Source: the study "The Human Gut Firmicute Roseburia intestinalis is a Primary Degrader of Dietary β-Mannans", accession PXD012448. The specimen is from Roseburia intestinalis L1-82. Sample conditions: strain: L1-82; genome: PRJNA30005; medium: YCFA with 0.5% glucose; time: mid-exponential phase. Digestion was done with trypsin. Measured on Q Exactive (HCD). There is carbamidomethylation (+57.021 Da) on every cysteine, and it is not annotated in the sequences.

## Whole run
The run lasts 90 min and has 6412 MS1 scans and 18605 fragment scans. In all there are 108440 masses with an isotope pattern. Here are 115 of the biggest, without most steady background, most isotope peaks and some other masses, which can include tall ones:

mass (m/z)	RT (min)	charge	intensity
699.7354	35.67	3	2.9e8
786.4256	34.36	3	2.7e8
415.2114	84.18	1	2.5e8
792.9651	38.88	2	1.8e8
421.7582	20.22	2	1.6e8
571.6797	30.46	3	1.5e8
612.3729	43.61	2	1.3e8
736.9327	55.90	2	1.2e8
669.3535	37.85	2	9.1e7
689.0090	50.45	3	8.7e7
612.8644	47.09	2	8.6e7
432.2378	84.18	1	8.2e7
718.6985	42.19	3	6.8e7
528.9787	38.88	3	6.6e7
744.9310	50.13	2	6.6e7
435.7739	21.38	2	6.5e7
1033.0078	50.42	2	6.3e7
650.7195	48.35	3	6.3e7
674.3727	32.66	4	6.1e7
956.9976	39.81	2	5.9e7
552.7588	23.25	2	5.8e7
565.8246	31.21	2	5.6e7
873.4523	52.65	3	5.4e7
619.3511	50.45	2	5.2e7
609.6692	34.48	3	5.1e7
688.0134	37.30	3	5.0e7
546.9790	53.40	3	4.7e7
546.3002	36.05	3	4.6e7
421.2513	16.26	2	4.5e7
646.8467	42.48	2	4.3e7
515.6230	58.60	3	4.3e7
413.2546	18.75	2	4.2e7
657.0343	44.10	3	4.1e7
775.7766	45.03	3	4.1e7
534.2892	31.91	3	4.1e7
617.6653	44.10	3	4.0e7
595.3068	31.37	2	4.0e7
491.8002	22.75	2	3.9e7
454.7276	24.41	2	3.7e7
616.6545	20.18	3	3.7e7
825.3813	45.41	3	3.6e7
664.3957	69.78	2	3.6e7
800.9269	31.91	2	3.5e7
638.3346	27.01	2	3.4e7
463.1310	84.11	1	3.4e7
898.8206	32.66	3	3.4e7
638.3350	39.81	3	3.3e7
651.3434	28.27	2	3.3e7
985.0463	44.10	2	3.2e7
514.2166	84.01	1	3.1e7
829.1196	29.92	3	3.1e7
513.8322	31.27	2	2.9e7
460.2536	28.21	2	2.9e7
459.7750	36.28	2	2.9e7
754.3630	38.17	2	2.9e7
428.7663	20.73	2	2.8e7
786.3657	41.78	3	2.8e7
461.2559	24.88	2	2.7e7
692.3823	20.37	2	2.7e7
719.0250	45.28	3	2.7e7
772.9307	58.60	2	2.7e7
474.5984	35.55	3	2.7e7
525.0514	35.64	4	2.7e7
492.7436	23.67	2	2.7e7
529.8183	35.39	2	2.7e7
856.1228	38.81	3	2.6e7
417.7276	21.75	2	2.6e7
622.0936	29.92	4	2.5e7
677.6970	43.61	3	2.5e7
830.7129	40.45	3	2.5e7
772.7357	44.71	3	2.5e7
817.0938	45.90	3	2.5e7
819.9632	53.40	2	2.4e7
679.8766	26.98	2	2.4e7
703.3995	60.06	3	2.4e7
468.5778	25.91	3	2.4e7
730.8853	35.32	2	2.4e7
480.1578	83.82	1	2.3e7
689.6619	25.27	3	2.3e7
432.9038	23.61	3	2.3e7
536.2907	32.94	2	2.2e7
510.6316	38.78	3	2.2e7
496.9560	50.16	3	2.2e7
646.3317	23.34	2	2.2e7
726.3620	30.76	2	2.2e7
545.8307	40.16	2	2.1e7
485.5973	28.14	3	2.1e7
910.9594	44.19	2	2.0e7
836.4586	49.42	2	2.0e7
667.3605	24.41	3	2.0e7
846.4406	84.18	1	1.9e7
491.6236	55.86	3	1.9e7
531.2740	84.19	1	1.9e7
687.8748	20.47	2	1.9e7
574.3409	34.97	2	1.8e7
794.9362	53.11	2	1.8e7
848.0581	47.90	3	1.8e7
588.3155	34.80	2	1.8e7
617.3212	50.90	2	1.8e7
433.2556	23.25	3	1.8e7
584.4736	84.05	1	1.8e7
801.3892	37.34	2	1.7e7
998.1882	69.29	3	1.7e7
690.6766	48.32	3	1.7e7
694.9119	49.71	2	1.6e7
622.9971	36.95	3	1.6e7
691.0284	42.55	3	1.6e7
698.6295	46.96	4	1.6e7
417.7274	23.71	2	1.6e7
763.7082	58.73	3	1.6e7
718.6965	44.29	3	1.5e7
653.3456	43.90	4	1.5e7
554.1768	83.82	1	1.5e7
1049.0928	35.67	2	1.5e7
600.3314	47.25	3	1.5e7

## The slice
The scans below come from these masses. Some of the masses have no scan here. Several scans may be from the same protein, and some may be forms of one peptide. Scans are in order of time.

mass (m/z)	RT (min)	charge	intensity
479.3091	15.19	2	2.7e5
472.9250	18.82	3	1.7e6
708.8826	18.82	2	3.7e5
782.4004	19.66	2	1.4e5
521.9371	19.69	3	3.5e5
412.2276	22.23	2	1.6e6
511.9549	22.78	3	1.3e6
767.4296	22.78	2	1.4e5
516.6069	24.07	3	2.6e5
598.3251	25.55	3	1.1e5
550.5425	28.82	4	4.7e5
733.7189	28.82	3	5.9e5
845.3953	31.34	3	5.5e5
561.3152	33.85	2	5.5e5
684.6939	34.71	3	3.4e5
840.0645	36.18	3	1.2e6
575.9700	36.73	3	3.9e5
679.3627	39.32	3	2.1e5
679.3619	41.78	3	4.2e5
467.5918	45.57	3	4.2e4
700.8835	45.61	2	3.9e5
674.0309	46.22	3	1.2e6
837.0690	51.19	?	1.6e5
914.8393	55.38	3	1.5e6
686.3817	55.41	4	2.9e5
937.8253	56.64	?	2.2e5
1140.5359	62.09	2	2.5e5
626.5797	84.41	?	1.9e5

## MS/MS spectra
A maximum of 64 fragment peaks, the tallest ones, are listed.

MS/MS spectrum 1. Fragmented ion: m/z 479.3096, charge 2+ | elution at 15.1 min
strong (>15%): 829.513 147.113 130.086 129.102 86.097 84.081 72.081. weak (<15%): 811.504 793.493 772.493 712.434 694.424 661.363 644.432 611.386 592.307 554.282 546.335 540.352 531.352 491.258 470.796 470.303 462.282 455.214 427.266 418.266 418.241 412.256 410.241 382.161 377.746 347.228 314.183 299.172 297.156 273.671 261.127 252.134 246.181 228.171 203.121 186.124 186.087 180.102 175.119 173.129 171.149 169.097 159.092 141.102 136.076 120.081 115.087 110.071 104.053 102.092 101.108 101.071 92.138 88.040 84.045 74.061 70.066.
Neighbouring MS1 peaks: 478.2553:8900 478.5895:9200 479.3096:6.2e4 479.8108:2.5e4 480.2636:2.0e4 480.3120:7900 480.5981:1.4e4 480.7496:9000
Assigned peaks:
m/z 147.11: y1
m/z 246.18: y2
m/z 347.23: y3
m/z 418.27: y4
m/z 531.35: y5
m/z 644.43: y6
m/z 772.49: y7
m/z 829.51: y8
m/z 186.12: b2
m/z 314.18: b3
m/z 427.27: b4
m/z 540.35: b5
m/z 611.39: b6
m/z 712.43: b7
m/z 811.50: b8
m/z 129.10: y1-H2O
m/z 130.09: y1-NH3
m/z 228.17: y2-H2O
m/z 377.75: y7-H2O++
m/z 169.10: b2-NH3
m/z 297.16: b3-NH3
m/z 410.24: b4-NH3
m/z 694.42: b7-H2O
m/z 793.49: b8-H2O
m/z 101.11: a1
m/z 470.30: prec-H2O++
m/z 470.80: prec-NH3++
m/z 186.09: int GQ
m/z 299.17: int GQL
m/z 412.26: int GQLL
m/z 72.08: Imm-V
m/z 74.06: Imm-T
m/z 84.05: Imm-Q-NH3
m/z 84.08: Imm-K-NH3
m/z 86.10: Imm-L/I
m/z 101.07: Imm-Q
Leading candidate: KGQLLATVK
Conf.: very high

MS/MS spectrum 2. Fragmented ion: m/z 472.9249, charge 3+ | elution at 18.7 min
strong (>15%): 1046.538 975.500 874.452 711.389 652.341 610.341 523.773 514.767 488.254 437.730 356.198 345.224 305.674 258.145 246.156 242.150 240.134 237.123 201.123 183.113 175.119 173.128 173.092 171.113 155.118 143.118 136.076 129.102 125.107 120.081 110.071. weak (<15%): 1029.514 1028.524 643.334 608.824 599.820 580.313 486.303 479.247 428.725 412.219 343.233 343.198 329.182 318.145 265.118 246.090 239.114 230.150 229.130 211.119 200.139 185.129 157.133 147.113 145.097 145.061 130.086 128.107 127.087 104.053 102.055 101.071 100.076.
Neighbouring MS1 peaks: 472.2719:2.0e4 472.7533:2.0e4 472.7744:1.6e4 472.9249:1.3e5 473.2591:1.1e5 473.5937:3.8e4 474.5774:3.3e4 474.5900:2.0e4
Assigned peaks:
m/z 175.12: y1
m/z 246.16: y2
m/z 345.22: y3
m/z 610.34: y5
m/z 305.67: y5++
m/z 711.39: y6
m/z 356.20: y6++
m/z 874.45: y7
m/z 437.73: y7++
m/z 975.50: y8
m/z 488.25: y8++
m/z 1046.54: y9
m/z 523.77: y9++
m/z 580.31: y10++
m/z 608.82: y11++
m/z 652.34: y12++
m/z 201.12: b2
m/z 258.15: b3
m/z 229.13: y2-NH3
m/z 428.73: y7-H2O++
m/z 479.25: y8-H2O++
m/z 1028.52: y9-H2O
m/z 1029.51: y9-NH3
m/z 514.77: y9-H2O++
m/z 599.82: y11-H2O++
m/z 643.33: y12-H2O++
m/z 183.11: b2-H2O
m/z 240.13: b3-H2O
m/z 173.13: a2
m/z 230.15: a3
m/z 143.12: int GI-CO
m/z 145.06: int SG
m/z 145.10: int AT-CO
m/z 157.13: int IA-CO
m/z 171.11: int GI
m/z 173.09: int AT
m/z 185.13: int IA
m/z 211.12: int TH-CO
m/z 237.12: int TY-CO
m/z 239.11: int TH
m/z 242.15: int GIA
m/z 265.12: int TY
m/z 329.18: int SGIA
m/z 343.20: int GIAT
m/z 101.07: Imm-Q
m/z 110.07: Imm-H
m/z 136.08: Imm-Y
Leading candidate: LSGIATYTHQVAR
Conf.: very high

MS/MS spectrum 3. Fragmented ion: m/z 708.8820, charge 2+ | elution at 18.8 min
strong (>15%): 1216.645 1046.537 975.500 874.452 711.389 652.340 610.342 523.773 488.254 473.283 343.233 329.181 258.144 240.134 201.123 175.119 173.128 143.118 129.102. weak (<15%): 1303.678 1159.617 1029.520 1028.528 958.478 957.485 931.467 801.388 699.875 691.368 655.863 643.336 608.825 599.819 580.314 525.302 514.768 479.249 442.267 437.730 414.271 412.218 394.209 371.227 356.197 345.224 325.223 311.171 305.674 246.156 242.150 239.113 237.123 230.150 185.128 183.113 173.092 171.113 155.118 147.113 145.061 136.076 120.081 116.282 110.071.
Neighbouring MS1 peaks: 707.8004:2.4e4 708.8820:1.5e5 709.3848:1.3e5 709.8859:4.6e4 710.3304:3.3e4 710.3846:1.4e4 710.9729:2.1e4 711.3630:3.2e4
Same neutral mass as scan 2, in a different charge state and at about the same time. Recurring here: scan 2's y7++, y8, y8++, y9, y9++, y10++, y11++ and y12++.
Assigned peaks:
m/z 175.12: y1
m/z 246.16: y2
m/z 345.22: y3
m/z 473.28: y4
m/z 610.34: y5
m/z 711.39: y6
m/z 356.20: y6++
m/z 874.45: y7
m/z 437.73: y7++
m/z 975.50: y8
m/z 488.25: y8++
m/z 1046.54: y9
m/z 523.77: y9++
m/z 1159.62: y10
m/z 580.31: y10++
m/z 1216.65: y11
m/z 608.83: y11++
m/z 1303.68: y12
m/z 652.34: y12++
m/z 201.12: b2
m/z 258.14: b3
m/z 371.23: b4
m/z 442.27: b5
m/z 957.49: y8-H2O
m/z 958.48: y8-NH3
m/z 479.25: y8-H2O++
m/z 1028.53: y9-H2O
m/z 514.77: y9-H2O++
m/z 599.82: y11-H2O++
m/z 643.34: y12-H2O++
m/z 183.11: b2-H2O
m/z 240.13: b3-H2O
m/z 525.30: b6-H2O
m/z 173.13: a2
m/z 230.15: a3
m/z 343.23: a4
m/z 414.27: a5
m/z 699.88: prec-H2O++
m/z 143.12: int GI-CO
m/z 145.06: int SG
m/z 171.11: int GI
m/z 173.09: int AT
m/z 185.13: int IA
m/z 239.11: int TH
m/z 242.15: int GIA
m/z 329.18: int SGIA
m/z 110.07: Imm-H
m/z 136.08: Imm-Y
Leading candidate: LSGIATYTHQVAR
Conf.: very high

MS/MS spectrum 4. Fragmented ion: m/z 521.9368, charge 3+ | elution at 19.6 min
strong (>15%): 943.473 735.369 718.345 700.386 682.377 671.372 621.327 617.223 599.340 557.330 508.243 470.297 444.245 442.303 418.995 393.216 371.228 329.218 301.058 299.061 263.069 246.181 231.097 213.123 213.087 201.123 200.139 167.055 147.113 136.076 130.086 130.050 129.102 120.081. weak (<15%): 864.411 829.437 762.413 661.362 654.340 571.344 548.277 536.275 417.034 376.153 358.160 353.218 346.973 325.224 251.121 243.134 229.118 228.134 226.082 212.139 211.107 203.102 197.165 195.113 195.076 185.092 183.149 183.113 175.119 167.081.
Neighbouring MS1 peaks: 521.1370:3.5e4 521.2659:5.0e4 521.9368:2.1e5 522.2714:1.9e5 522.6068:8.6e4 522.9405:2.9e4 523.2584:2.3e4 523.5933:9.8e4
Assigned peaks:
m/z 147.11: y1
m/z 246.18: y2
m/z 393.22: y3
m/z 508.24: y4
m/z 621.33: y5
m/z 735.37: y6
m/z 864.41: y7
m/z 371.23: b3
m/z 470.30: b4
m/z 599.34: b5
m/z 700.39: b6
m/z 829.44: b7
m/z 943.47: b8
m/z 129.10: y1-H2O
m/z 130.09: y1-NH3
m/z 329.22: y3-CH4SO
m/z 444.25: y4-CH4SO
m/z 557.33: y5-CH4SO
m/z 671.37: y6-CH4SO
m/z 353.22: b3-H2O
m/z 682.38: b6-H2O
m/z 442.30: a4
m/z 571.34: a5
m/z 358.16: int EVE
m/z 376.15: int LDM(ox)
Leading candidate: KIEVETENLDM(ox)VK
Conf.: very high

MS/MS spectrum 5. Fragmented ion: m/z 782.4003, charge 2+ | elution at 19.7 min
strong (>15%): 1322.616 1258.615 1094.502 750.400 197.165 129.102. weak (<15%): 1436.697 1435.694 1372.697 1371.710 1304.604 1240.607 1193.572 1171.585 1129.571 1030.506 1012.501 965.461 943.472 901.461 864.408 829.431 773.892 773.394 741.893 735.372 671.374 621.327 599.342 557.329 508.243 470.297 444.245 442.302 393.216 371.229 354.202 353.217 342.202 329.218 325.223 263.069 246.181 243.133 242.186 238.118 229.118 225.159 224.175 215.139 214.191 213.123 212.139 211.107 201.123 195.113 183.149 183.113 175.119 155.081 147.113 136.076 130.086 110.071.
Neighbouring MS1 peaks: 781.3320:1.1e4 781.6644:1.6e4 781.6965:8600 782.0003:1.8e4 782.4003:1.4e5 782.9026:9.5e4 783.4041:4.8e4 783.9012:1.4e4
Same neutral mass as scan 4, in a different charge state and at about the same time. Shared peaks include scan 4's b8, y1, y2, y3, y4, y5, y6 and y7.
Assigned peaks:
m/z 147.11: y1
m/z 246.18: y2
m/z 393.22: y3
m/z 508.24: y4
m/z 621.33: y5
m/z 735.37: y6
m/z 864.41: y7
m/z 965.46: y8
m/z 1094.50: y9
m/z 1193.57: y10
m/z 1322.62: y11
m/z 1435.69: y12
m/z 242.19: b2
m/z 371.23: b3
m/z 470.30: b4
m/z 599.34: b5
m/z 829.43: b7
m/z 943.47: b8
m/z 1171.59: b10
m/z 129.10: y1-H2O
m/z 130.09: y1-NH3
m/z 329.22: y3-CH4SO
m/z 444.25: y4-CH4SO
m/z 557.33: y5-CH4SO
m/z 671.37: y6-CH4SO
m/z 901.46: y8-CH4SO
m/z 1030.51: y9-CH4SO
m/z 1129.57: y10-CH4SO
m/z 1258.62: y11-CH4SO
m/z 1304.60: y11-H2O
m/z 224.18: b2-H2O
m/z 225.16: b2-NH3
m/z 353.22: b3-H2O
m/z 354.20: b3-NH3
m/z 214.19: a2
m/z 442.30: a4
m/z 750.40: prec-CH4SO++
m/z 773.39: prec-H2O++
m/z 773.89: prec-NH3++
m/z 342.20: int IEV
m/z 1436.70: y12 isotope
Leading candidate: KIEVETENLDM(ox)VK
Conf.: very high

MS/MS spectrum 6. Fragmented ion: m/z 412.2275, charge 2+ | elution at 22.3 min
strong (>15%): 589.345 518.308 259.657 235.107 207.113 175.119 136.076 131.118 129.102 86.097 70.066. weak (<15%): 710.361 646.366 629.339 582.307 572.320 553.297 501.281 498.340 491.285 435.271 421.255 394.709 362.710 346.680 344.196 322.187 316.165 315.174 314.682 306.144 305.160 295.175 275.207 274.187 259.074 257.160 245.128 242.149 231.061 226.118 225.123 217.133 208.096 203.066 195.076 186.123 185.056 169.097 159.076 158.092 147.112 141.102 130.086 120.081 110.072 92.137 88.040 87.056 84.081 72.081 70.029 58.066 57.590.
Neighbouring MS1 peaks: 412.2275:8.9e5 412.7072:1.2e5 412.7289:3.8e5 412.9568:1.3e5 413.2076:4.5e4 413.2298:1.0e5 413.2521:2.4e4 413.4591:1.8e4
Assigned peaks:
m/z 175.12: y1
m/z 274.19: y2
m/z 421.26: y3
m/z 518.31: y4
m/z 259.66: y4++
m/z 589.35: y5
m/z 295.18: y5++
m/z 235.11: b2
m/z 306.14: b3
m/z 158.09: y1-NH3
m/z 257.16: y2-NH3
m/z 501.28: y4-NH3
m/z 572.32: y5-NH3
m/z 207.11: a2
m/z 141.10: int AP-CO
m/z 169.10: int AP
m/z 217.13: int PF-CO
m/z 245.13: int PF
m/z 316.17: int APF
m/z 344.20: int PFV
m/z 70.07: Imm-P
m/z 72.08: Imm-V
m/z 120.08: Imm-F
m/z 136.08: Imm-Y
Leading candidate: AYAPFVR
Conf.: very high

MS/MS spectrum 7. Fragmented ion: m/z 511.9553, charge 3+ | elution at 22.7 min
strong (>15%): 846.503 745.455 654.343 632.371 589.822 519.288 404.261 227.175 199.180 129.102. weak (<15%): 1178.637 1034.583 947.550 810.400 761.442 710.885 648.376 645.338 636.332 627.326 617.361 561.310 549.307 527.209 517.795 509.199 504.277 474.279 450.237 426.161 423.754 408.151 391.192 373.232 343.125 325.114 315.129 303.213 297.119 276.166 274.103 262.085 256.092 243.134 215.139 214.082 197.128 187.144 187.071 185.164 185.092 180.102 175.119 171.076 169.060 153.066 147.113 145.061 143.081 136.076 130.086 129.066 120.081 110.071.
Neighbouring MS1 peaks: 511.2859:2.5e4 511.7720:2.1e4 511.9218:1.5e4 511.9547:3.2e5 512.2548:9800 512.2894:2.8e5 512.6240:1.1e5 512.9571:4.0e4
Assigned peaks:
m/z 147.11: y1
m/z 303.21: y2
m/z 404.26: y3
m/z 519.29: y4
m/z 632.37: y5
m/z 745.46: y6
m/z 373.23: y6++
m/z 846.50: y7
m/z 423.75: y7++
m/z 947.55: y8
m/z 474.28: y8++
m/z 1034.58: y9
m/z 517.80: y9++
m/z 561.31: y10++
m/z 1178.64: y11
m/z 589.82: y11++
m/z 654.34: y12++
m/z 710.89: y13++
m/z 227.18: b2
m/z 129.10: y1-H2O
m/z 130.09: y1-NH3
m/z 645.34: y12-H2O++
m/z 199.18: a2
m/z 145.06: int GS
m/z 169.06: int EG-H2O
m/z 187.07: int EG
m/z 187.14: int TL-CO
m/z 197.13: int TL-H2O
m/z 215.14: int TL
m/z 243.13: int LE
m/z 256.09: int EGS-H2O
m/z 274.10: int EGS
Leading candidate: LLEGSSTTLLDTRK
Conf.: very high

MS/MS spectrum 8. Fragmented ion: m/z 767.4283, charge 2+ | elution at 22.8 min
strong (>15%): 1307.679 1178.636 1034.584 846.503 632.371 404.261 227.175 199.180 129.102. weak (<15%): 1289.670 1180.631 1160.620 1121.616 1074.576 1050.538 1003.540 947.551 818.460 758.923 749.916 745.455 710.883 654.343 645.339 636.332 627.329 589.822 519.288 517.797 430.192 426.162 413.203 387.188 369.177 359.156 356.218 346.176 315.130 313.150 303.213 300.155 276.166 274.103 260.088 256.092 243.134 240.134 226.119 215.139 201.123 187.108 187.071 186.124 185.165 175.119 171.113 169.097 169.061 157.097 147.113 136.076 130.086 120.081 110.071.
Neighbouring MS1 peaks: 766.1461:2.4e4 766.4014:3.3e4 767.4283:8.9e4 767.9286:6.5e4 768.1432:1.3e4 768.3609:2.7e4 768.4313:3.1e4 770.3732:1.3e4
The same neutral mass as scan 7, in a different charge state and at about the same time. The peaks in common include that scan's y7, y8, y9, y9++, y11, y11++, y12++ and y13++.
Assigned peaks:
m/z 147.11: y1
m/z 303.21: y2
m/z 404.26: y3
m/z 519.29: y4
m/z 632.37: y5
m/z 745.46: y6
m/z 846.50: y7
m/z 947.55: y8
m/z 1034.58: y9
m/z 517.80: y9++
m/z 1121.62: y10
m/z 1178.64: y11
m/z 589.82: y11++
m/z 1307.68: y12
m/z 654.34: y12++
m/z 710.88: y13++
m/z 227.18: b2
m/z 356.22: b3
m/z 129.10: y1-H2O
m/z 130.09: y1-NH3
m/z 1160.62: y11-H2O
m/z 1289.67: y12-H2O
m/z 645.34: y12-H2O++
m/z 199.18: a2
m/z 169.06: int EG-H2O
m/z 187.07: int EG
m/z 215.14: int TL
m/z 243.13: int LE
m/z 256.09: int EGS-H2O
m/z 274.10: int EGS
m/z 300.16: int LEG
m/z 387.19: int LEGS
Leading candidate: LLEGSSTTLLDTRK
Conf.: very high
Likely co-fragmented peptide: VGSDVANASVEASVVK, charge 2, m/z 766.40; its peaks: b2 157.10, b4 359.16, y8 818.46, y10 1003.54, y11 1074.58

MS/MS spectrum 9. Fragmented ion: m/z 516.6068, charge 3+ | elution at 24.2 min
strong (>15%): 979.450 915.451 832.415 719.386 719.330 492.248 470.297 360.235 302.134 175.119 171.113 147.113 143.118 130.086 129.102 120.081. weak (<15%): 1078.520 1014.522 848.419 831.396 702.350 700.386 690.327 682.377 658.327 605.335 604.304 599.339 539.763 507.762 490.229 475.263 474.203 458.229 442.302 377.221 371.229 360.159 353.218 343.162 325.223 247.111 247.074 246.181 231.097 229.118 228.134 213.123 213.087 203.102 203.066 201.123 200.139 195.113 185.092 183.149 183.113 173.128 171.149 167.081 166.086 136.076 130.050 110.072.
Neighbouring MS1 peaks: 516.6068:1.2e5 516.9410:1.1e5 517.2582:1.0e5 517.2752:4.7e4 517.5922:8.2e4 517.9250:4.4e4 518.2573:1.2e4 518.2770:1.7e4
Compared with scan 5, this peptide measures about 15.99 Da lighter. The peaks in common include scan 5's b3, b4, b5, y1 and y2. Shifted by that mass: that scan's y3 to 377.22, y4 to 492.25, y5 to 605.34, y7 to 848.42.
Assigned peaks:
m/z 147.11: y1
m/z 246.18: y2
m/z 377.22: y3
m/z 492.25: y4
m/z 605.34: y5
m/z 848.42: y7
m/z 539.76: y9++
m/z 371.23: b3
m/z 470.30: b4
m/z 599.34: b5
m/z 700.39: b6
m/z 129.10: y1-H2O
m/z 130.09: y1-NH3
m/z 702.35: y6-NH3
m/z 831.40: y7-NH3
m/z 353.22: b3-H2O
m/z 682.38: b6-H2O
m/z 442.30: a4
m/z 343.16: int NLD
m/z 360.16: int LDM
m/z 474.20: int NLDM
Leading candidate: KIEVETENLDMVK
Conf.: very high
Likely co-fragmented peptide: GISDVVM(ox)LDEDGKR, charge 3, m/z 517.26; its peaks: b2 171.11, y1 175.12, y3 360.24, y4 475.26, y5 604.30, y6 719.33, y7 832.42, y8 979.45, y9 1078.52

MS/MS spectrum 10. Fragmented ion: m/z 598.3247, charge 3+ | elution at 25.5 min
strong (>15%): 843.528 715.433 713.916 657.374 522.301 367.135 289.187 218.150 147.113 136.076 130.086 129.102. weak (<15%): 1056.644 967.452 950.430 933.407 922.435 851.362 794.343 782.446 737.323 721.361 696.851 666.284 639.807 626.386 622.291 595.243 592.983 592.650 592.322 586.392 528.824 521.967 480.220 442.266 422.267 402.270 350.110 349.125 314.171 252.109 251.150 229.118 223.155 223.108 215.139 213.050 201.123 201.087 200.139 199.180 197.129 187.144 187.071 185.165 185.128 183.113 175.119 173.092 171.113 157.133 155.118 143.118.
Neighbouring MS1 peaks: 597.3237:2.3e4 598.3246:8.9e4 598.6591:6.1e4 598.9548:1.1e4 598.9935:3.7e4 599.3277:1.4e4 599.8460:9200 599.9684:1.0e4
Assigned peaks:
m/z 147.11: y1
m/z 218.15: y2
m/z 289.19: y3
m/z 402.27: y4
m/z 586.39: y6
m/z 715.43: y7
m/z 843.53: y8
m/z 422.27: y8++
m/z 1056.64: y11
m/z 528.82: y11++
m/z 657.37: y14++
m/z 713.92: y15++
m/z 782.45: y16++
m/z 521.97: y16+++
m/z 367.14: b3
m/z 480.22: b4
m/z 595.24: b5
m/z 666.28: b6
m/z 737.32: b7
m/z 794.34: b8
m/z 851.36: b9
m/z 950.43: b10
m/z 639.81: b13++
m/z 129.10: y1-H2O
m/z 130.09: y1-NH3
m/z 200.14: y2-H2O
m/z 201.12: y2-NH3
m/z 213.05: b2-NH3
m/z 349.13: b3-H2O
m/z 350.11: b3-NH3
m/z 933.41: b10-NH3
m/z 922.44: a10
m/z 592.32: prec-H2O+++
m/z 592.65: prec-NH3+++
m/z 157.13: int AI-CO
m/z 173.09: int EA-CO
m/z 185.13: int AI
m/z 187.07: int DA
m/z 201.09: int EA
m/z 223.16: int HI-CO
m/z 229.12: int ID
m/z 251.15: int HI
m/z 252.11: int NH
m/z 314.17: int EAI
m/z 442.27: int KEAI
m/z 522.30: y16+++ isotope
m/z 592.98: prec-NH3+++ isotope
Leading candidate: DNHIDAAGGVKEAILAAK
Conf.: very high

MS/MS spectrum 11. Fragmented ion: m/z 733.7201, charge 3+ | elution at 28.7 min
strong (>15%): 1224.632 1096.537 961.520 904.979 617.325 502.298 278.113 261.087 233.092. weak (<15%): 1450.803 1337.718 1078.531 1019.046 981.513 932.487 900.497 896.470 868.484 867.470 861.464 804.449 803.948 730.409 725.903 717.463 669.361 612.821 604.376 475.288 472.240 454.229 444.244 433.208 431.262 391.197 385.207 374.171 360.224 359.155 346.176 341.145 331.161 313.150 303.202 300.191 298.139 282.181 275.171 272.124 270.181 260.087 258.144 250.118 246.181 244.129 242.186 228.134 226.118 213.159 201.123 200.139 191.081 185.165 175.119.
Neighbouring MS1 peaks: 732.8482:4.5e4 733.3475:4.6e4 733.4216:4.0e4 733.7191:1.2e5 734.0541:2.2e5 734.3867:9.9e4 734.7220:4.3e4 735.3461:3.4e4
Assigned peaks:
m/z 246.18: y2
m/z 303.20: y3
m/z 360.22: y4
m/z 431.26: y5
m/z 502.30: y6
m/z 617.33: y7
m/z 730.41: y8
m/z 867.47: y9
m/z 981.51: y10
m/z 1096.54: y11
m/z 1224.63: y12
m/z 612.82: y12++
m/z 1337.72: y13
m/z 669.36: y13++
m/z 1450.80: y14
m/z 725.90: y14++
m/z 803.95: y16++
m/z 861.46: y17++
m/z 904.98: y18++
m/z 961.52: y19++
m/z 278.11: b2
m/z 391.20: b3
m/z 1078.53: y11-H2O
m/z 896.47: y18-NH3++
m/z 261.09: b2-NH3
m/z 374.17: b3-NH3
m/z 250.12: a2
m/z 185.17: int VL-CO
m/z 200.14: int NL-CO
m/z 201.12: int LS
m/z 213.16: int VL
m/z 228.13: int NL
m/z 242.19: int LK
m/z 244.13: int KD
m/z 260.09: int SDG
m/z 270.18: int GVL
m/z 272.12: int DGV
m/z 359.16: int SDGV
m/z 385.21: int DGVL
m/z 804.45: y16++ isotope
Leading candidate: YNLSDGVLLKDNHIDAAGGVK
Conf.: very high

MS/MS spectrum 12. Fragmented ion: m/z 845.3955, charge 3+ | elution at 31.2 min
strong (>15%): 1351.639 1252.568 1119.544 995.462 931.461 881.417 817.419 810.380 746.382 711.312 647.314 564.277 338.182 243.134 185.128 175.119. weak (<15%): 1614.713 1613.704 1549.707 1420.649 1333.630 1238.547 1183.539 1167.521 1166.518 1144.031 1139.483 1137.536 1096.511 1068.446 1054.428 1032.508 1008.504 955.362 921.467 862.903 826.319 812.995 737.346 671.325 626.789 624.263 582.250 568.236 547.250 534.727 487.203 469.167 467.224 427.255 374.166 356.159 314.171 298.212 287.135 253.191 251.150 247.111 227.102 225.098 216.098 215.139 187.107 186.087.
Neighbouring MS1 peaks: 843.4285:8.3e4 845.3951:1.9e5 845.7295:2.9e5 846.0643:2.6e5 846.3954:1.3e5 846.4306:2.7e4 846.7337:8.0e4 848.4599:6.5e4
Assigned peaks:
m/z 175.12: y1
m/z 338.18: y2
m/z 467.22: y3
m/z 564.28: y4
m/z 711.31: y5
m/z 356.16: y5++
m/z 810.38: y6
m/z 881.42: y7
m/z 995.46: y8
m/z 1096.51: y9
m/z 1183.54: y10
m/z 1613.70: y14
m/z 185.13: b2
m/z 298.21: b3
m/z 427.26: b4
m/z 671.33: b6
m/z 921.47: b8
m/z 1008.50: b9
m/z 1137.54: b10
m/z 1252.57: b11
m/z 626.79: b11++
m/z 1351.64: b12
m/z 862.90: b16++
m/z 547.25: y4-NH3
m/z 647.31: y5-CH4SO
m/z 746.38: y6-CH4SO
m/z 817.42: y7-CH4SO
m/z 931.46: y8-CH4SO
m/z 1032.51: y9-CH4SO
m/z 1119.54: y10-CH4SO
m/z 1166.52: y10-NH3
m/z 1549.71: y14-CH4SO
m/z 1333.63: b12-H2O
m/z 1420.65: b13-H2O
m/z 186.09: int NA
m/z 187.11: int VS
m/z 215.14: int LE-CO
m/z 216.10: int TN
m/z 225.10: int HS
m/z 227.10: int PE
m/z 243.13: int LE
m/z 247.11: int VM(ox)
m/z 251.15: int IH
m/z 287.14: int TNA
m/z 314.17: int ALE
m/z 374.17: int STNA
m/z 469.17: int HSED
m/z 487.20: int LEED
m/z 1614.71: y14 isotope
Leading candidate: LALEEDIHSEDVSTNAVM(ox)PEYR
Conf.: very high

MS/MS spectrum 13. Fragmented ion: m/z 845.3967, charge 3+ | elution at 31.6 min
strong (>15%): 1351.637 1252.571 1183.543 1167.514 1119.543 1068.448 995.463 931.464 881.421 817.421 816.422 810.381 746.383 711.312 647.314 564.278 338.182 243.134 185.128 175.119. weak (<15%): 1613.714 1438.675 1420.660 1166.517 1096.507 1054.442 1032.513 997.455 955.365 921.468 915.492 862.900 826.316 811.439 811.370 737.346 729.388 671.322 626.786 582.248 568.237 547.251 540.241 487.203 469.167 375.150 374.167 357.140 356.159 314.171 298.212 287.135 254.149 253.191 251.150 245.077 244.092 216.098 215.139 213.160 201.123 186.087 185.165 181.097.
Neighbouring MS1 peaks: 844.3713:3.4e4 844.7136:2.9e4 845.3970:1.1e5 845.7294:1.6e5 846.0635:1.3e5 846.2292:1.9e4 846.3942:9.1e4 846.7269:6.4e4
The same precursor as scan 12 and at about the same time. Recurring here: scan 12's y5, y5++, y6, y7, y8, y9, y10 and y14.
Assigned peaks:
m/z 175.12: y1
m/z 338.18: y2
m/z 564.28: y4
m/z 711.31: y5
m/z 356.16: y5++
m/z 810.38: y6
m/z 881.42: y7
m/z 995.46: y8
m/z 1096.51: y9
m/z 1183.54: y10
m/z 1613.71: y14
m/z 185.13: b2
m/z 298.21: b3
m/z 671.32: b6
m/z 921.47: b8
m/z 1252.57: b11
m/z 626.79: b11++
m/z 1351.64: b12
m/z 1438.68: b13
m/z 862.90: b16++
m/z 547.25: y4-NH3
m/z 647.31: y5-CH4SO
m/z 746.38: y6-CH4SO
m/z 817.42: y7-CH4SO
m/z 931.46: y8-CH4SO
m/z 1032.51: y9-CH4SO
m/z 540.24: y9-NH3++
m/z 1119.54: y10-CH4SO
m/z 1166.52: y10-NH3
m/z 1420.66: b13-H2O
m/z 186.09: int NA
m/z 215.14: int LE-CO
m/z 216.10: int TN
m/z 243.13: int LE
m/z 245.08: int ED
m/z 251.15: int IH
m/z 287.14: int TNA
m/z 314.17: int ALE
m/z 374.17: int STNA
m/z 469.17: int HSED
m/z 487.20: int LEED
Leading candidate: LALEEDIHSEDVSTNAVM(ox)PEYR
Conf.: very high

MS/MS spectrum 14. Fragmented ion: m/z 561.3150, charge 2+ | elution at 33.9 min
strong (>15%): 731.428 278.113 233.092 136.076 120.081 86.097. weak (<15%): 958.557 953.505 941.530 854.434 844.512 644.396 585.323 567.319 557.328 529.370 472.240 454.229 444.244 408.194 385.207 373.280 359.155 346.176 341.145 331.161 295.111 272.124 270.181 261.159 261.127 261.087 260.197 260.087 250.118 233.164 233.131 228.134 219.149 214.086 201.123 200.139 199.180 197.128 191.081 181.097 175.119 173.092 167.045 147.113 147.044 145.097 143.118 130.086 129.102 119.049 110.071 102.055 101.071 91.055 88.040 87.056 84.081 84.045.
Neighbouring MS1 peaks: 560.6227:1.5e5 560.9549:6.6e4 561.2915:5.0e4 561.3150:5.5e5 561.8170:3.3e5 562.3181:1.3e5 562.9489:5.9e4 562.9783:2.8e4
Against scan 11, this peptide measures about 1077.52 Da lighter. Recurring here: that scan's b2. Shifted by that mass: scan 11's y12 to 147.11 (y1 here), y13 to 260.20 (y2 here), y14 to 373.28 (y3 here).
Assigned peaks:
m/z 147.11: y1
m/z 260.20: y2
m/z 373.28: y3
m/z 529.37: y5
m/z 644.40: y6
m/z 731.43: y7
m/z 844.51: y8
m/z 958.56: y9
m/z 278.11: b2
m/z 129.10: y1-H2O
m/z 130.09: y1-NH3
m/z 941.53: y9-NH3
m/z 261.09: b2-NH3
m/z 250.12: a2
m/z 200.14: int NL-CO
m/z 201.12: int LS
m/z 228.13: int NL
m/z 260.09: int SDG
m/z 270.18: int GVL
m/z 272.12: int DGV
m/z 359.16: int SDGV
m/z 385.21: int DGVL
m/z 84.08: Imm-K-NH3
m/z 86.10: Imm-L/I
m/z 87.06: Imm-N
m/z 88.04: Imm-D
m/z 136.08: Imm-Y
Leading candidate: YNLSDGVLLK
Conf.: very high

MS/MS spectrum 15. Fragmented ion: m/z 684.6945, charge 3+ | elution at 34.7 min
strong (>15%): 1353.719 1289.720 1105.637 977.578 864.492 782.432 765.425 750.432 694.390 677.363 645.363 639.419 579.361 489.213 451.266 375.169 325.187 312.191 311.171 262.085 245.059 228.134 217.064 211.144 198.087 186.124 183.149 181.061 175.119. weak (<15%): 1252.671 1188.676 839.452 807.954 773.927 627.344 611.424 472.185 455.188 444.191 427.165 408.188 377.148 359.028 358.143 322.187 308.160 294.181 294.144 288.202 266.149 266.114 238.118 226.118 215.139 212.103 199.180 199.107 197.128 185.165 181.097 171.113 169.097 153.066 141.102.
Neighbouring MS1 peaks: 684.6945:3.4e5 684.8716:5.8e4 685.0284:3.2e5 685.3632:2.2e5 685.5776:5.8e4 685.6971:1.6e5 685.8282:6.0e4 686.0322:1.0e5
Assigned peaks:
m/z 175.12: y1
m/z 288.20: y2
m/z 451.27: y3
m/z 579.36: y4
m/z 694.39: y5
m/z 765.43: y6
m/z 864.49: y7
m/z 977.58: y8
m/z 1105.64: y9
m/z 1252.67: y10
m/z 1353.72: y11
m/z 677.36: y11++
m/z 782.43: y13++
m/z 839.45: y14++
m/z 262.09: b2
m/z 375.17: b3
m/z 489.21: b4
m/z 1188.68: y10-CH4SO
m/z 1289.72: y11-CH4SO
m/z 645.36: y11-CH4SO++
m/z 750.43: y13-CH4SO++
m/z 198.09: b2-CH4SO
m/z 245.06: b2-NH3
m/z 311.17: b3-CH4SO
m/z 358.14: b3-NH3
m/z 472.19: b4-NH3
m/z 171.11: int VA
m/z 183.15: int PI-CO
m/z 197.13: int IT-H2O
m/z 211.14: int PI
m/z 212.10: int NP
m/z 215.14: int IT
m/z 228.13: int NL
m/z 294.18: int PIT-H2O
m/z 312.19: int PIT
m/z 325.19: int LNP
m/z 377.15: int TM(ox)Q
Leading candidate: M(ox)NLNPITM(ox)QLVADKYIR
Conf.: very high

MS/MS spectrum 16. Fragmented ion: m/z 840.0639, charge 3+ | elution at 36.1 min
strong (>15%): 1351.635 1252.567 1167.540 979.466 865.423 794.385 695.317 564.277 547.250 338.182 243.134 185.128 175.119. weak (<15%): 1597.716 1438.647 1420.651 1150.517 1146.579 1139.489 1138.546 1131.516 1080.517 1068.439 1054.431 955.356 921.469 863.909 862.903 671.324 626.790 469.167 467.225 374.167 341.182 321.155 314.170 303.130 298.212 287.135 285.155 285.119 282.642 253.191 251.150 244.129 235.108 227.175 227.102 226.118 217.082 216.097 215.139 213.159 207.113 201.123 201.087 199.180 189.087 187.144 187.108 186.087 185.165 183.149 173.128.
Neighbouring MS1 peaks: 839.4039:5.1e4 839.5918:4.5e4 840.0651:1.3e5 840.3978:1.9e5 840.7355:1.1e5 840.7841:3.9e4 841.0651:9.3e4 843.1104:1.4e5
Relative to scan 12, this peptide measures about 15.99 Da lighter. The peaks in common include that scan's b11, b11++, b12, b16++, y1, y2, y3 and y4. Shifted by that mass: that scan's y5 to 695.32, y6 to 794.39, y7 to 865.42, y8 to 979.47, y9 to 1080.52.
Assigned peaks:
m/z 175.12: y1
m/z 338.18: y2
m/z 467.23: y3
m/z 564.28: y4
m/z 282.64: y4++
m/z 695.32: y5
m/z 794.39: y6
m/z 865.42: y7
m/z 979.47: y8
m/z 1080.52: y9
m/z 1167.54: y10
m/z 1597.72: y14
m/z 185.13: b2
m/z 298.21: b3
m/z 671.32: b6
m/z 921.47: b8
m/z 1252.57: b11
m/z 626.79: b11++
m/z 1351.64: b12
m/z 862.90: b16++
m/z 321.16: y2-NH3
m/z 547.25: y4-NH3
m/z 1150.52: y10-NH3
m/z 1420.65: b13-H2O
m/z 186.09: int NA
m/z 187.11: int VS
m/z 189.09: int ST
m/z 215.14: int LE-CO
m/z 216.10: int TN
m/z 217.08: int SE
m/z 227.10: int PE
m/z 243.13: int LE
m/z 251.15: int IH
m/z 285.12: int STN-H2O
m/z 285.16: int NAV
m/z 287.14: int TNA
m/z 303.13: int STN
m/z 314.17: int ALE
m/z 374.17: int STNA
m/z 469.17: int HSED
Leading candidate: LALEEDIHSEDVSTNAVMPEYR
Conf.: very high

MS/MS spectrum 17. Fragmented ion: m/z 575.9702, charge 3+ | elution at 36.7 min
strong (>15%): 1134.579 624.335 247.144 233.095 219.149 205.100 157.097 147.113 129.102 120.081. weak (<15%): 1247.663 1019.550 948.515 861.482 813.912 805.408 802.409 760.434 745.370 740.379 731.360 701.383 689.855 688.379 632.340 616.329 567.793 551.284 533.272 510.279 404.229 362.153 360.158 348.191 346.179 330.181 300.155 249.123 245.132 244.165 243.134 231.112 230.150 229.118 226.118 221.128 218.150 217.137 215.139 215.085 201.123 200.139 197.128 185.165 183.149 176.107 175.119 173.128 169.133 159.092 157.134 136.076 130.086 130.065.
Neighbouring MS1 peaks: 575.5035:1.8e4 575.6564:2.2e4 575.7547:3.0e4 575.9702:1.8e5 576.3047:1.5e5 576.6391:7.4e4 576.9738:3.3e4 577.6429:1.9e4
Assigned peaks:
m/z 147.11: y1
m/z 218.15: y2
m/z 404.23: y3
m/z 533.27: y4
m/z 632.34: y5
m/z 760.43: y6
m/z 861.48: y7
m/z 948.52: y8
m/z 1019.55: y9
m/z 510.28: y9++
m/z 1134.58: y10
m/z 567.79: y10++
m/z 1247.66: y11
m/z 624.34: y11++
m/z 689.86: y12++
m/z 740.38: y13++
m/z 813.91: y14++
m/z 247.14: b2
m/z 348.19: b3
m/z 129.10: y1-H2O
m/z 130.09: y1-NH3
m/z 200.14: y2-H2O
m/z 201.12: y2-NH3
m/z 805.41: y14-NH3++
m/z 330.18: b3-H2O
m/z 219.15: a2
m/z 205.10: int TM-CO
m/z 215.09: int TM-H2O
m/z 217.14: int ML-CO
m/z 221.13: int FT-CO
m/z 229.12: int LD
m/z 230.15: int TK
m/z 231.11: int FT-H2O
m/z 233.10: int TM
m/z 245.13: int ML
m/z 249.12: int FT
m/z 300.16: int LDA
m/z 346.18: int TML
m/z 360.16: int MLD
m/z 120.08: Imm-F
m/z 159.09: Imm-W
Leading candidate: VFTMLDASTKVEWAK
Conf.: very high

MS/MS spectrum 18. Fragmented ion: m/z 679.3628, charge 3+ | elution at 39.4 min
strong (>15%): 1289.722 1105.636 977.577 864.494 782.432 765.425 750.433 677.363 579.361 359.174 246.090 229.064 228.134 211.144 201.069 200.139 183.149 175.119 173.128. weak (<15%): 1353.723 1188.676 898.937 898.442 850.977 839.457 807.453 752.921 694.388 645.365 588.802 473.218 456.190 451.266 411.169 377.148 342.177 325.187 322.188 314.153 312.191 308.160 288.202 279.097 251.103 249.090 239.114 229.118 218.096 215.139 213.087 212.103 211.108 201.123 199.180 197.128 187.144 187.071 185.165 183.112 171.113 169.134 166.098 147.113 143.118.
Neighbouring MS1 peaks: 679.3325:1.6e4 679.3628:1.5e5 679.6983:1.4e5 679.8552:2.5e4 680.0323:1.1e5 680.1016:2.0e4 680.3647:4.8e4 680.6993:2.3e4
Relative to scan 15, this peptide measures about 16.00 Da lighter. Shared peaks include that scan's y6, y7, y8, y9, y11, y11++, y13++ and y14++. Moved by the same mass: scan 15's b2 to 246.09, b3 to 359.17, b4 to 473.22.
Assigned peaks:
m/z 175.12: y1
m/z 288.20: y2
m/z 451.27: y3
m/z 579.36: y4
m/z 694.39: y5
m/z 765.43: y6
m/z 864.49: y7
m/z 977.58: y8
m/z 1105.64: y9
m/z 1353.72: y11
m/z 677.36: y11++
m/z 782.43: y13++
m/z 839.46: y14++
m/z 246.09: b2
m/z 359.17: b3
m/z 473.22: b4
m/z 1188.68: y10-CH4SO
m/z 1289.72: y11-CH4SO
m/z 645.37: y11-CH4SO++
m/z 750.43: y13-CH4SO++
m/z 807.45: y14-CH4SO++
m/z 229.06: b2-NH3
m/z 456.19: b4-NH3
m/z 218.10: a2
m/z 143.12: int VA-CO
m/z 171.11: int VA
m/z 183.15: int PI-CO
m/z 187.07: int AD
m/z 187.14: int IT-CO
m/z 197.13: int IT-H2O
m/z 200.14: int NL-CO
m/z 211.14: int PI
m/z 212.10: int NP
m/z 215.14: int IT
m/z 228.13: int NL
m/z 249.09: int TM(ox)
m/z 312.19: int PIT
m/z 325.19: int LNP
m/z 342.18: int NLN
m/z 377.15: int TM(ox)Q
Leading candidate: MNLNPITM(ox)QLVADKYIR
Conf.: very high

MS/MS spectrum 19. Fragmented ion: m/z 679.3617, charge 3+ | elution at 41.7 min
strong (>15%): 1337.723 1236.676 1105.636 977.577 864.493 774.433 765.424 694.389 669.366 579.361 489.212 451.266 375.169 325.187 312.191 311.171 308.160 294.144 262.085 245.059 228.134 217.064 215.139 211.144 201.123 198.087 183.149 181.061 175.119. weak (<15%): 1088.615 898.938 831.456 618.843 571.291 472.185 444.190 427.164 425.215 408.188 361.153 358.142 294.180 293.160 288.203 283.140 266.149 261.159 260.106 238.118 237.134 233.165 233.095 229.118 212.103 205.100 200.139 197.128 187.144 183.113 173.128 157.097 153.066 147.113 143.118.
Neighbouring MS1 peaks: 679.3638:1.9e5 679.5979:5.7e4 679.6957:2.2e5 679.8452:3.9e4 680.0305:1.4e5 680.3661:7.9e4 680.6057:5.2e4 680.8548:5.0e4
Same precursor as scan 18, but 2 min later. A modification may sit on another residue here, which would move the fragments between the two sites. Shared peaks include scan 18's y2, y3, y4, y5, y6, y7, y8 and y9.
Assigned peaks:
m/z 175.12: y1
m/z 288.20: y2
m/z 451.27: y3
m/z 579.36: y4
m/z 694.39: y5
m/z 765.42: y6
m/z 864.49: y7
m/z 977.58: y8
m/z 1105.64: y9
m/z 1236.68: y10
m/z 618.84: y10++
m/z 1337.72: y11
m/z 669.37: y11++
m/z 774.43: y13++
m/z 831.46: y14++
m/z 262.09: b2
m/z 375.17: b3
m/z 489.21: b4
m/z 1088.62: y9-NH3
m/z 198.09: b2-CH4SO
m/z 245.06: b2-NH3
m/z 311.17: b3-CH4SO
m/z 358.14: b3-NH3
m/z 425.22: b4-CH4SO
m/z 472.19: b4-NH3
m/z 183.15: int PI-CO
m/z 187.14: int IT-CO
m/z 197.13: int IT-H2O
m/z 200.14: int NL-CO
m/z 205.10: int TM-CO
m/z 211.14: int PI
m/z 212.10: int NP
m/z 215.14: int IT
m/z 228.13: int NL
m/z 233.10: int TM
m/z 260.11: int MQ
m/z 294.18: int PIT-H2O
m/z 312.19: int PIT
m/z 325.19: int LNP
m/z 361.15: int TMQ
m/z 571.29: int PITMQ
Leading candidate: M(ox)NLNPITMQLVADKYIR
Conf.: very high

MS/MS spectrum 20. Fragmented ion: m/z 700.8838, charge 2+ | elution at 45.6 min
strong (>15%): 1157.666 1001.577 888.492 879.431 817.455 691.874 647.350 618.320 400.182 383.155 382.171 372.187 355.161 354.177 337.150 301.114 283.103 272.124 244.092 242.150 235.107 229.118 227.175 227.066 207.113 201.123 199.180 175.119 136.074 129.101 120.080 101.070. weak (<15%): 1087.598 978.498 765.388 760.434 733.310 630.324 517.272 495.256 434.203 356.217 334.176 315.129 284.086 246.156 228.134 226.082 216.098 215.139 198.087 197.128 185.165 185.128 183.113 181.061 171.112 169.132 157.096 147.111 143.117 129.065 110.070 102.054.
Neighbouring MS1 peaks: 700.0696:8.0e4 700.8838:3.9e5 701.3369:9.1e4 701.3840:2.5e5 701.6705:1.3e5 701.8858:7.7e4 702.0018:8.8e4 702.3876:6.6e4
Assigned peaks:
m/z 175.12: y1
m/z 647.35: y5
m/z 760.43: y6
m/z 817.46: y7
m/z 888.49: y8
m/z 1001.58: y9
m/z 1157.67: y11
m/z 244.09: b2
m/z 301.11: b3
m/z 400.18: b4
m/z 434.20: y3-NH3
m/z 630.32: y5-NH3
m/z 226.08: b2-H2O
m/z 227.07: b2-NH3
m/z 283.10: b3-H2O
m/z 284.09: b3-NH3
m/z 382.17: b4-H2O
m/z 383.16: b4-NH3
m/z 495.26: b5-H2O
m/z 101.07: a1
m/z 216.10: a2
m/z 372.19: a4
m/z 691.87: prec-H2O++
m/z 129.07: int AG
m/z 129.10: int GV-CO
m/z 143.12: int GL-CO
m/z 157.10: int GV
m/z 169.13: int PV-CO
m/z 171.11: int GL
m/z 185.13: int IA
m/z 197.13: int PV
m/z 242.15: int IAG
m/z 272.12: int DGV
m/z 102.05: Imm-E
m/z 120.08: Imm-F
Leading candidate: QDGVIAGLPVFER
Conf.: very high
Likely co-fragmented peptide: SFVAGADISEM(ox)VNFTAAEAR, charge 3, m/z 701.34; its peaks: b2 235.11, y2 246.16, b3 334.18, y5 517.27, y6 618.32, y7 765.39, y8 879.43, y9 978.50

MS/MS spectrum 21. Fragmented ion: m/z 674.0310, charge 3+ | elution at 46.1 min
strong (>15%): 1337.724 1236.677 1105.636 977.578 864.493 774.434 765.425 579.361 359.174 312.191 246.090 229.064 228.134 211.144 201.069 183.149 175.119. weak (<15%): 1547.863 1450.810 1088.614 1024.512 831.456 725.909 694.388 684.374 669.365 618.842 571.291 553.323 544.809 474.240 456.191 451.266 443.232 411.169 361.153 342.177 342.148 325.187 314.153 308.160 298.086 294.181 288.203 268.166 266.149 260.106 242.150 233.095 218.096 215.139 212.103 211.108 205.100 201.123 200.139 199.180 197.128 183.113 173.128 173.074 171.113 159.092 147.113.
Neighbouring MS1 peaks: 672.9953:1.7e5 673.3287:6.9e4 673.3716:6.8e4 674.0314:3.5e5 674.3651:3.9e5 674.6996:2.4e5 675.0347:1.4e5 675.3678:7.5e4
Against scan 19, this peptide measures about 15.99 Da lighter. Shared peaks include scan 19's y8, y9, y10, y10++, y11, y11++, y13++ and y14++. Shifted by that mass: that scan's b2 to 246.09, b3 to 359.17.
Assigned peaks:
m/z 175.12: y1
m/z 288.20: y2
m/z 451.27: y3
m/z 579.36: y4
m/z 694.39: y5
m/z 765.43: y6
m/z 864.49: y7
m/z 977.58: y8
m/z 1105.64: y9
m/z 553.32: y9++
m/z 1236.68: y10
m/z 618.84: y10++
m/z 1337.72: y11
m/z 669.37: y11++
m/z 1450.81: y12
m/z 725.91: y12++
m/z 1547.86: y13
m/z 774.43: y13++
m/z 831.46: y14++
m/z 246.09: b2
m/z 359.17: b3
m/z 1088.61: y9-NH3
m/z 544.81: y9-NH3++
m/z 229.06: b2-NH3
m/z 342.15: b3-NH3
m/z 456.19: b4-NH3
m/z 218.10: a2
m/z 171.11: int VA
m/z 183.15: int PI-CO
m/z 197.13: int IT-H2O
m/z 200.14: int NL-CO
m/z 205.10: int TM-CO
m/z 211.14: int PI
m/z 212.10: int NP
m/z 215.14: int IT
m/z 228.13: int NL
m/z 233.10: int TM
m/z 242.15: int QL
m/z 260.11: int MQ
m/z 294.18: int PIT-H2O
m/z 312.19: int PIT
m/z 325.19: int LNP
m/z 342.18: int NLN
m/z 361.15: int TMQ
m/z 443.23: int PITM
m/z 474.24: int ITMQ
m/z 571.29: int PITMQ
m/z 684.37: int PITMQL
Leading candidate: MNLNPITMQLVADKYIR
Conf.: very high

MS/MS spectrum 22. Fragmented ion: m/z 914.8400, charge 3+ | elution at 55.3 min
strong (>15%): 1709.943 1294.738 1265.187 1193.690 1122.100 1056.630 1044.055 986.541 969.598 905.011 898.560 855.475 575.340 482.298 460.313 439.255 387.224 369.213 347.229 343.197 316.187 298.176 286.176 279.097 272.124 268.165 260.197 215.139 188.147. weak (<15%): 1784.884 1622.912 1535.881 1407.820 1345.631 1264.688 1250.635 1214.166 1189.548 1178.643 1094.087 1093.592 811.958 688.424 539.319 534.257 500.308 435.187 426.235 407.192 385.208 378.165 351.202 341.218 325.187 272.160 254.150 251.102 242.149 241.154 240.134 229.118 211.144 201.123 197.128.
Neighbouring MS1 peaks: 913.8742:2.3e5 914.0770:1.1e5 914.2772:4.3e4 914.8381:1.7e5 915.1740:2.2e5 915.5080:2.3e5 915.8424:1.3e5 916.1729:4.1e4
Assigned peaks:
m/z 260.20: y2
m/z 347.23: y3
m/z 460.31: y4
m/z 575.34: y5
m/z 688.42: y6
m/z 898.56: y8
m/z 969.60: y9
m/z 1056.63: y10
m/z 1193.69: y11
m/z 1294.74: y12
m/z 1407.82: y13
m/z 1535.88: y15
m/z 1622.91: y16
m/z 811.96: y16++
m/z 1709.94: y17
m/z 855.48: y17++
m/z 905.01: y18++
m/z 986.54: y19++
m/z 1044.06: y20++
m/z 1093.59: y21++
m/z 1122.10: y22++
m/z 1178.64: y23++
m/z 1214.17: y24++
m/z 1264.69: y25++
m/z 215.14: b2
m/z 316.19: b3
m/z 387.22: b4
m/z 500.31: b5
m/z 197.13: b2-H2O
m/z 298.18: b3-H2O
m/z 369.21: b4-H2O
m/z 482.30: b5-H2O
m/z 539.32: b6-H2O
m/z 201.12: int IS
m/z 211.14: int PI
m/z 229.12: int LD
m/z 242.15: int ALG
m/z 251.10: int DY-CO
m/z 268.17: int ITA-H2O
m/z 272.12: int GVD
m/z 279.10: int DY
m/z 286.18: int ITA
m/z 341.22: int ALGV
m/z 343.20: int TALG
m/z 378.17: int VDY
m/z 385.21: int LGVD
m/z 435.19: int GVDY
m/z 439.26: int PILD
m/z 1094.09: y21++ isotope
m/z 1265.19: y25++ isotope
Leading candidate: TITALGVDYVSSGALTHSAPILDISLK
Conf.: very high

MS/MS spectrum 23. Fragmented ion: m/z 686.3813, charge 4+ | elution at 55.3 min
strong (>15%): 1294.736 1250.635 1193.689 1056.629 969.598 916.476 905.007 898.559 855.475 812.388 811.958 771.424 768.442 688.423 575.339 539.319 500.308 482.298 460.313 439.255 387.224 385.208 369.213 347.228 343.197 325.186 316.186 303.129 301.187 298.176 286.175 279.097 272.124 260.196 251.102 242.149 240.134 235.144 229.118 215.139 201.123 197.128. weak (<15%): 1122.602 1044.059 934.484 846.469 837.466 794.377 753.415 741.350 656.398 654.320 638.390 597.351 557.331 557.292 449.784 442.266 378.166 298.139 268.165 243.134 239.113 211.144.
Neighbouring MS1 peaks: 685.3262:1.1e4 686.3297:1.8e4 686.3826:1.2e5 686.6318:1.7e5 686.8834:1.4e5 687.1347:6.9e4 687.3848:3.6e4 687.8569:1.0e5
Same neutral mass as scan 22, at another charge and at about the same time. Recurring here: scan 22's y9, y10, y11, y12, y16++, y17++, y18++ and y20++.
Assigned peaks:
m/z 260.20: y2
m/z 347.23: y3
m/z 460.31: y4
m/z 575.34: y5
m/z 688.42: y6
m/z 898.56: y8
m/z 449.78: y8++
m/z 969.60: y9
m/z 1056.63: y10
m/z 1193.69: y11
m/z 597.35: y11++
m/z 1294.74: y12
m/z 768.44: y15++
m/z 811.96: y16++
m/z 855.48: y17++
m/z 905.01: y18++
m/z 1044.06: y20++
m/z 215.14: b2
m/z 316.19: b3
m/z 387.22: b4
m/z 500.31: b5
m/z 557.33: b6
m/z 656.40: b7
m/z 771.42: b8
m/z 934.48: b9
m/z 846.47: y17-H2O++
m/z 197.13: b2-H2O
m/z 298.18: b3-H2O
m/z 369.21: b4-H2O
m/z 482.30: b5-H2O
m/z 539.32: b6-H2O
m/z 638.39: b7-H2O
m/z 753.42: b8-H2O
m/z 916.48: b9-H2O
m/z 201.12: int IS
m/z 211.14: int PI
m/z 229.12: int LD
m/z 239.11: int TH
m/z 242.15: int ALG
m/z 251.10: int DY-CO
m/z 268.17: int ITA-H2O
m/z 272.12: int GVD
m/z 279.10: int DY
m/z 286.18: int ITA
m/z 303.13: int SSGA
m/z 343.20: int TALG
m/z 378.17: int VDY
m/z 385.21: int LGVD
m/z 439.26: int PILD
Leading candidate: TITALGVDYVSSGALTHSAPILDISLK
Conf.: very high

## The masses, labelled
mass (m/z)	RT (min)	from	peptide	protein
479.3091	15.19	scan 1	KGQLLATVK	nadC
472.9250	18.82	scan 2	LSGIATYTHQVAR	nadC
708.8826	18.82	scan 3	LSGIATYTHQVAR	nadC
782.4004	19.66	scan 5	KIEVETENLDM(ox)VK	nadC
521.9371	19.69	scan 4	KIEVETENLDM(ox)VK	nadC
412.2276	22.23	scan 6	AYAPFVR	nadC
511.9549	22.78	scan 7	LLEGSSTTLLDTRK	nadC
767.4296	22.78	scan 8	LLEGSSTTLLDTRK	nadC
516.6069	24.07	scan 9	KIEVETENLDMVK	nadC
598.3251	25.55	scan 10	DNHIDAAGGVKEAILAAK	nadC
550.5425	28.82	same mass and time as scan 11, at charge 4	YNLSDGVLLKDNHIDAAGGVK	nadC
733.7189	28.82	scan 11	YNLSDGVLLKDNHIDAAGGVK	nadC
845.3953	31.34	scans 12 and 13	LALEEDIHSEDVSTNAVM(ox)PEYR	nadC
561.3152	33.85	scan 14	YNLSDGVLLK	nadC
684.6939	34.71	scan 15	M(ox)NLNPITM(ox)QLVADKYIR	nadC
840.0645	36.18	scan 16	LALEEDIHSEDVSTNAVMPEYR	nadC
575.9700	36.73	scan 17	VFTMLDASTKVEWAK	nadC
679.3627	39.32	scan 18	MNLNPITM(ox)QLVADKYIR	nadC
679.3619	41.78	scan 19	M(ox)NLNPITMQLVADKYIR	nadC
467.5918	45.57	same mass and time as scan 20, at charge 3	QDGVIAGLPVFER	nadC
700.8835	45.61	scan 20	QDGVIAGLPVFER	nadC
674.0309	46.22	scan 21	MNLNPITMQLVADKYIR	nadC
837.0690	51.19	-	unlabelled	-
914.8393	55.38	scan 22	TITALGVDYVSSGALTHSAPILDISLK	nadC
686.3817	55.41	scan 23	TITALGVDYVSSGALTHSAPILDISLK	nadC
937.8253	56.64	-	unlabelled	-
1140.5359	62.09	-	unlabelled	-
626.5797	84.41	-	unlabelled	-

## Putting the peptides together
- Scans 1, 2, 3, 4, 5, 6, 7, 8, 9, 10, 11, 12, 13, 14, 15, 16, 17, 18, 19, 20, 21, 22 and 23: 13 peptides of Probable nicotinate-nucleotide pyrophosphorylase [carboxylating] (nadC, A0AAQ2UAS2). These scans cover residues 1-39, 49-76, 91-99, 119-145, 168-215 and 261-287 of its 296 residues.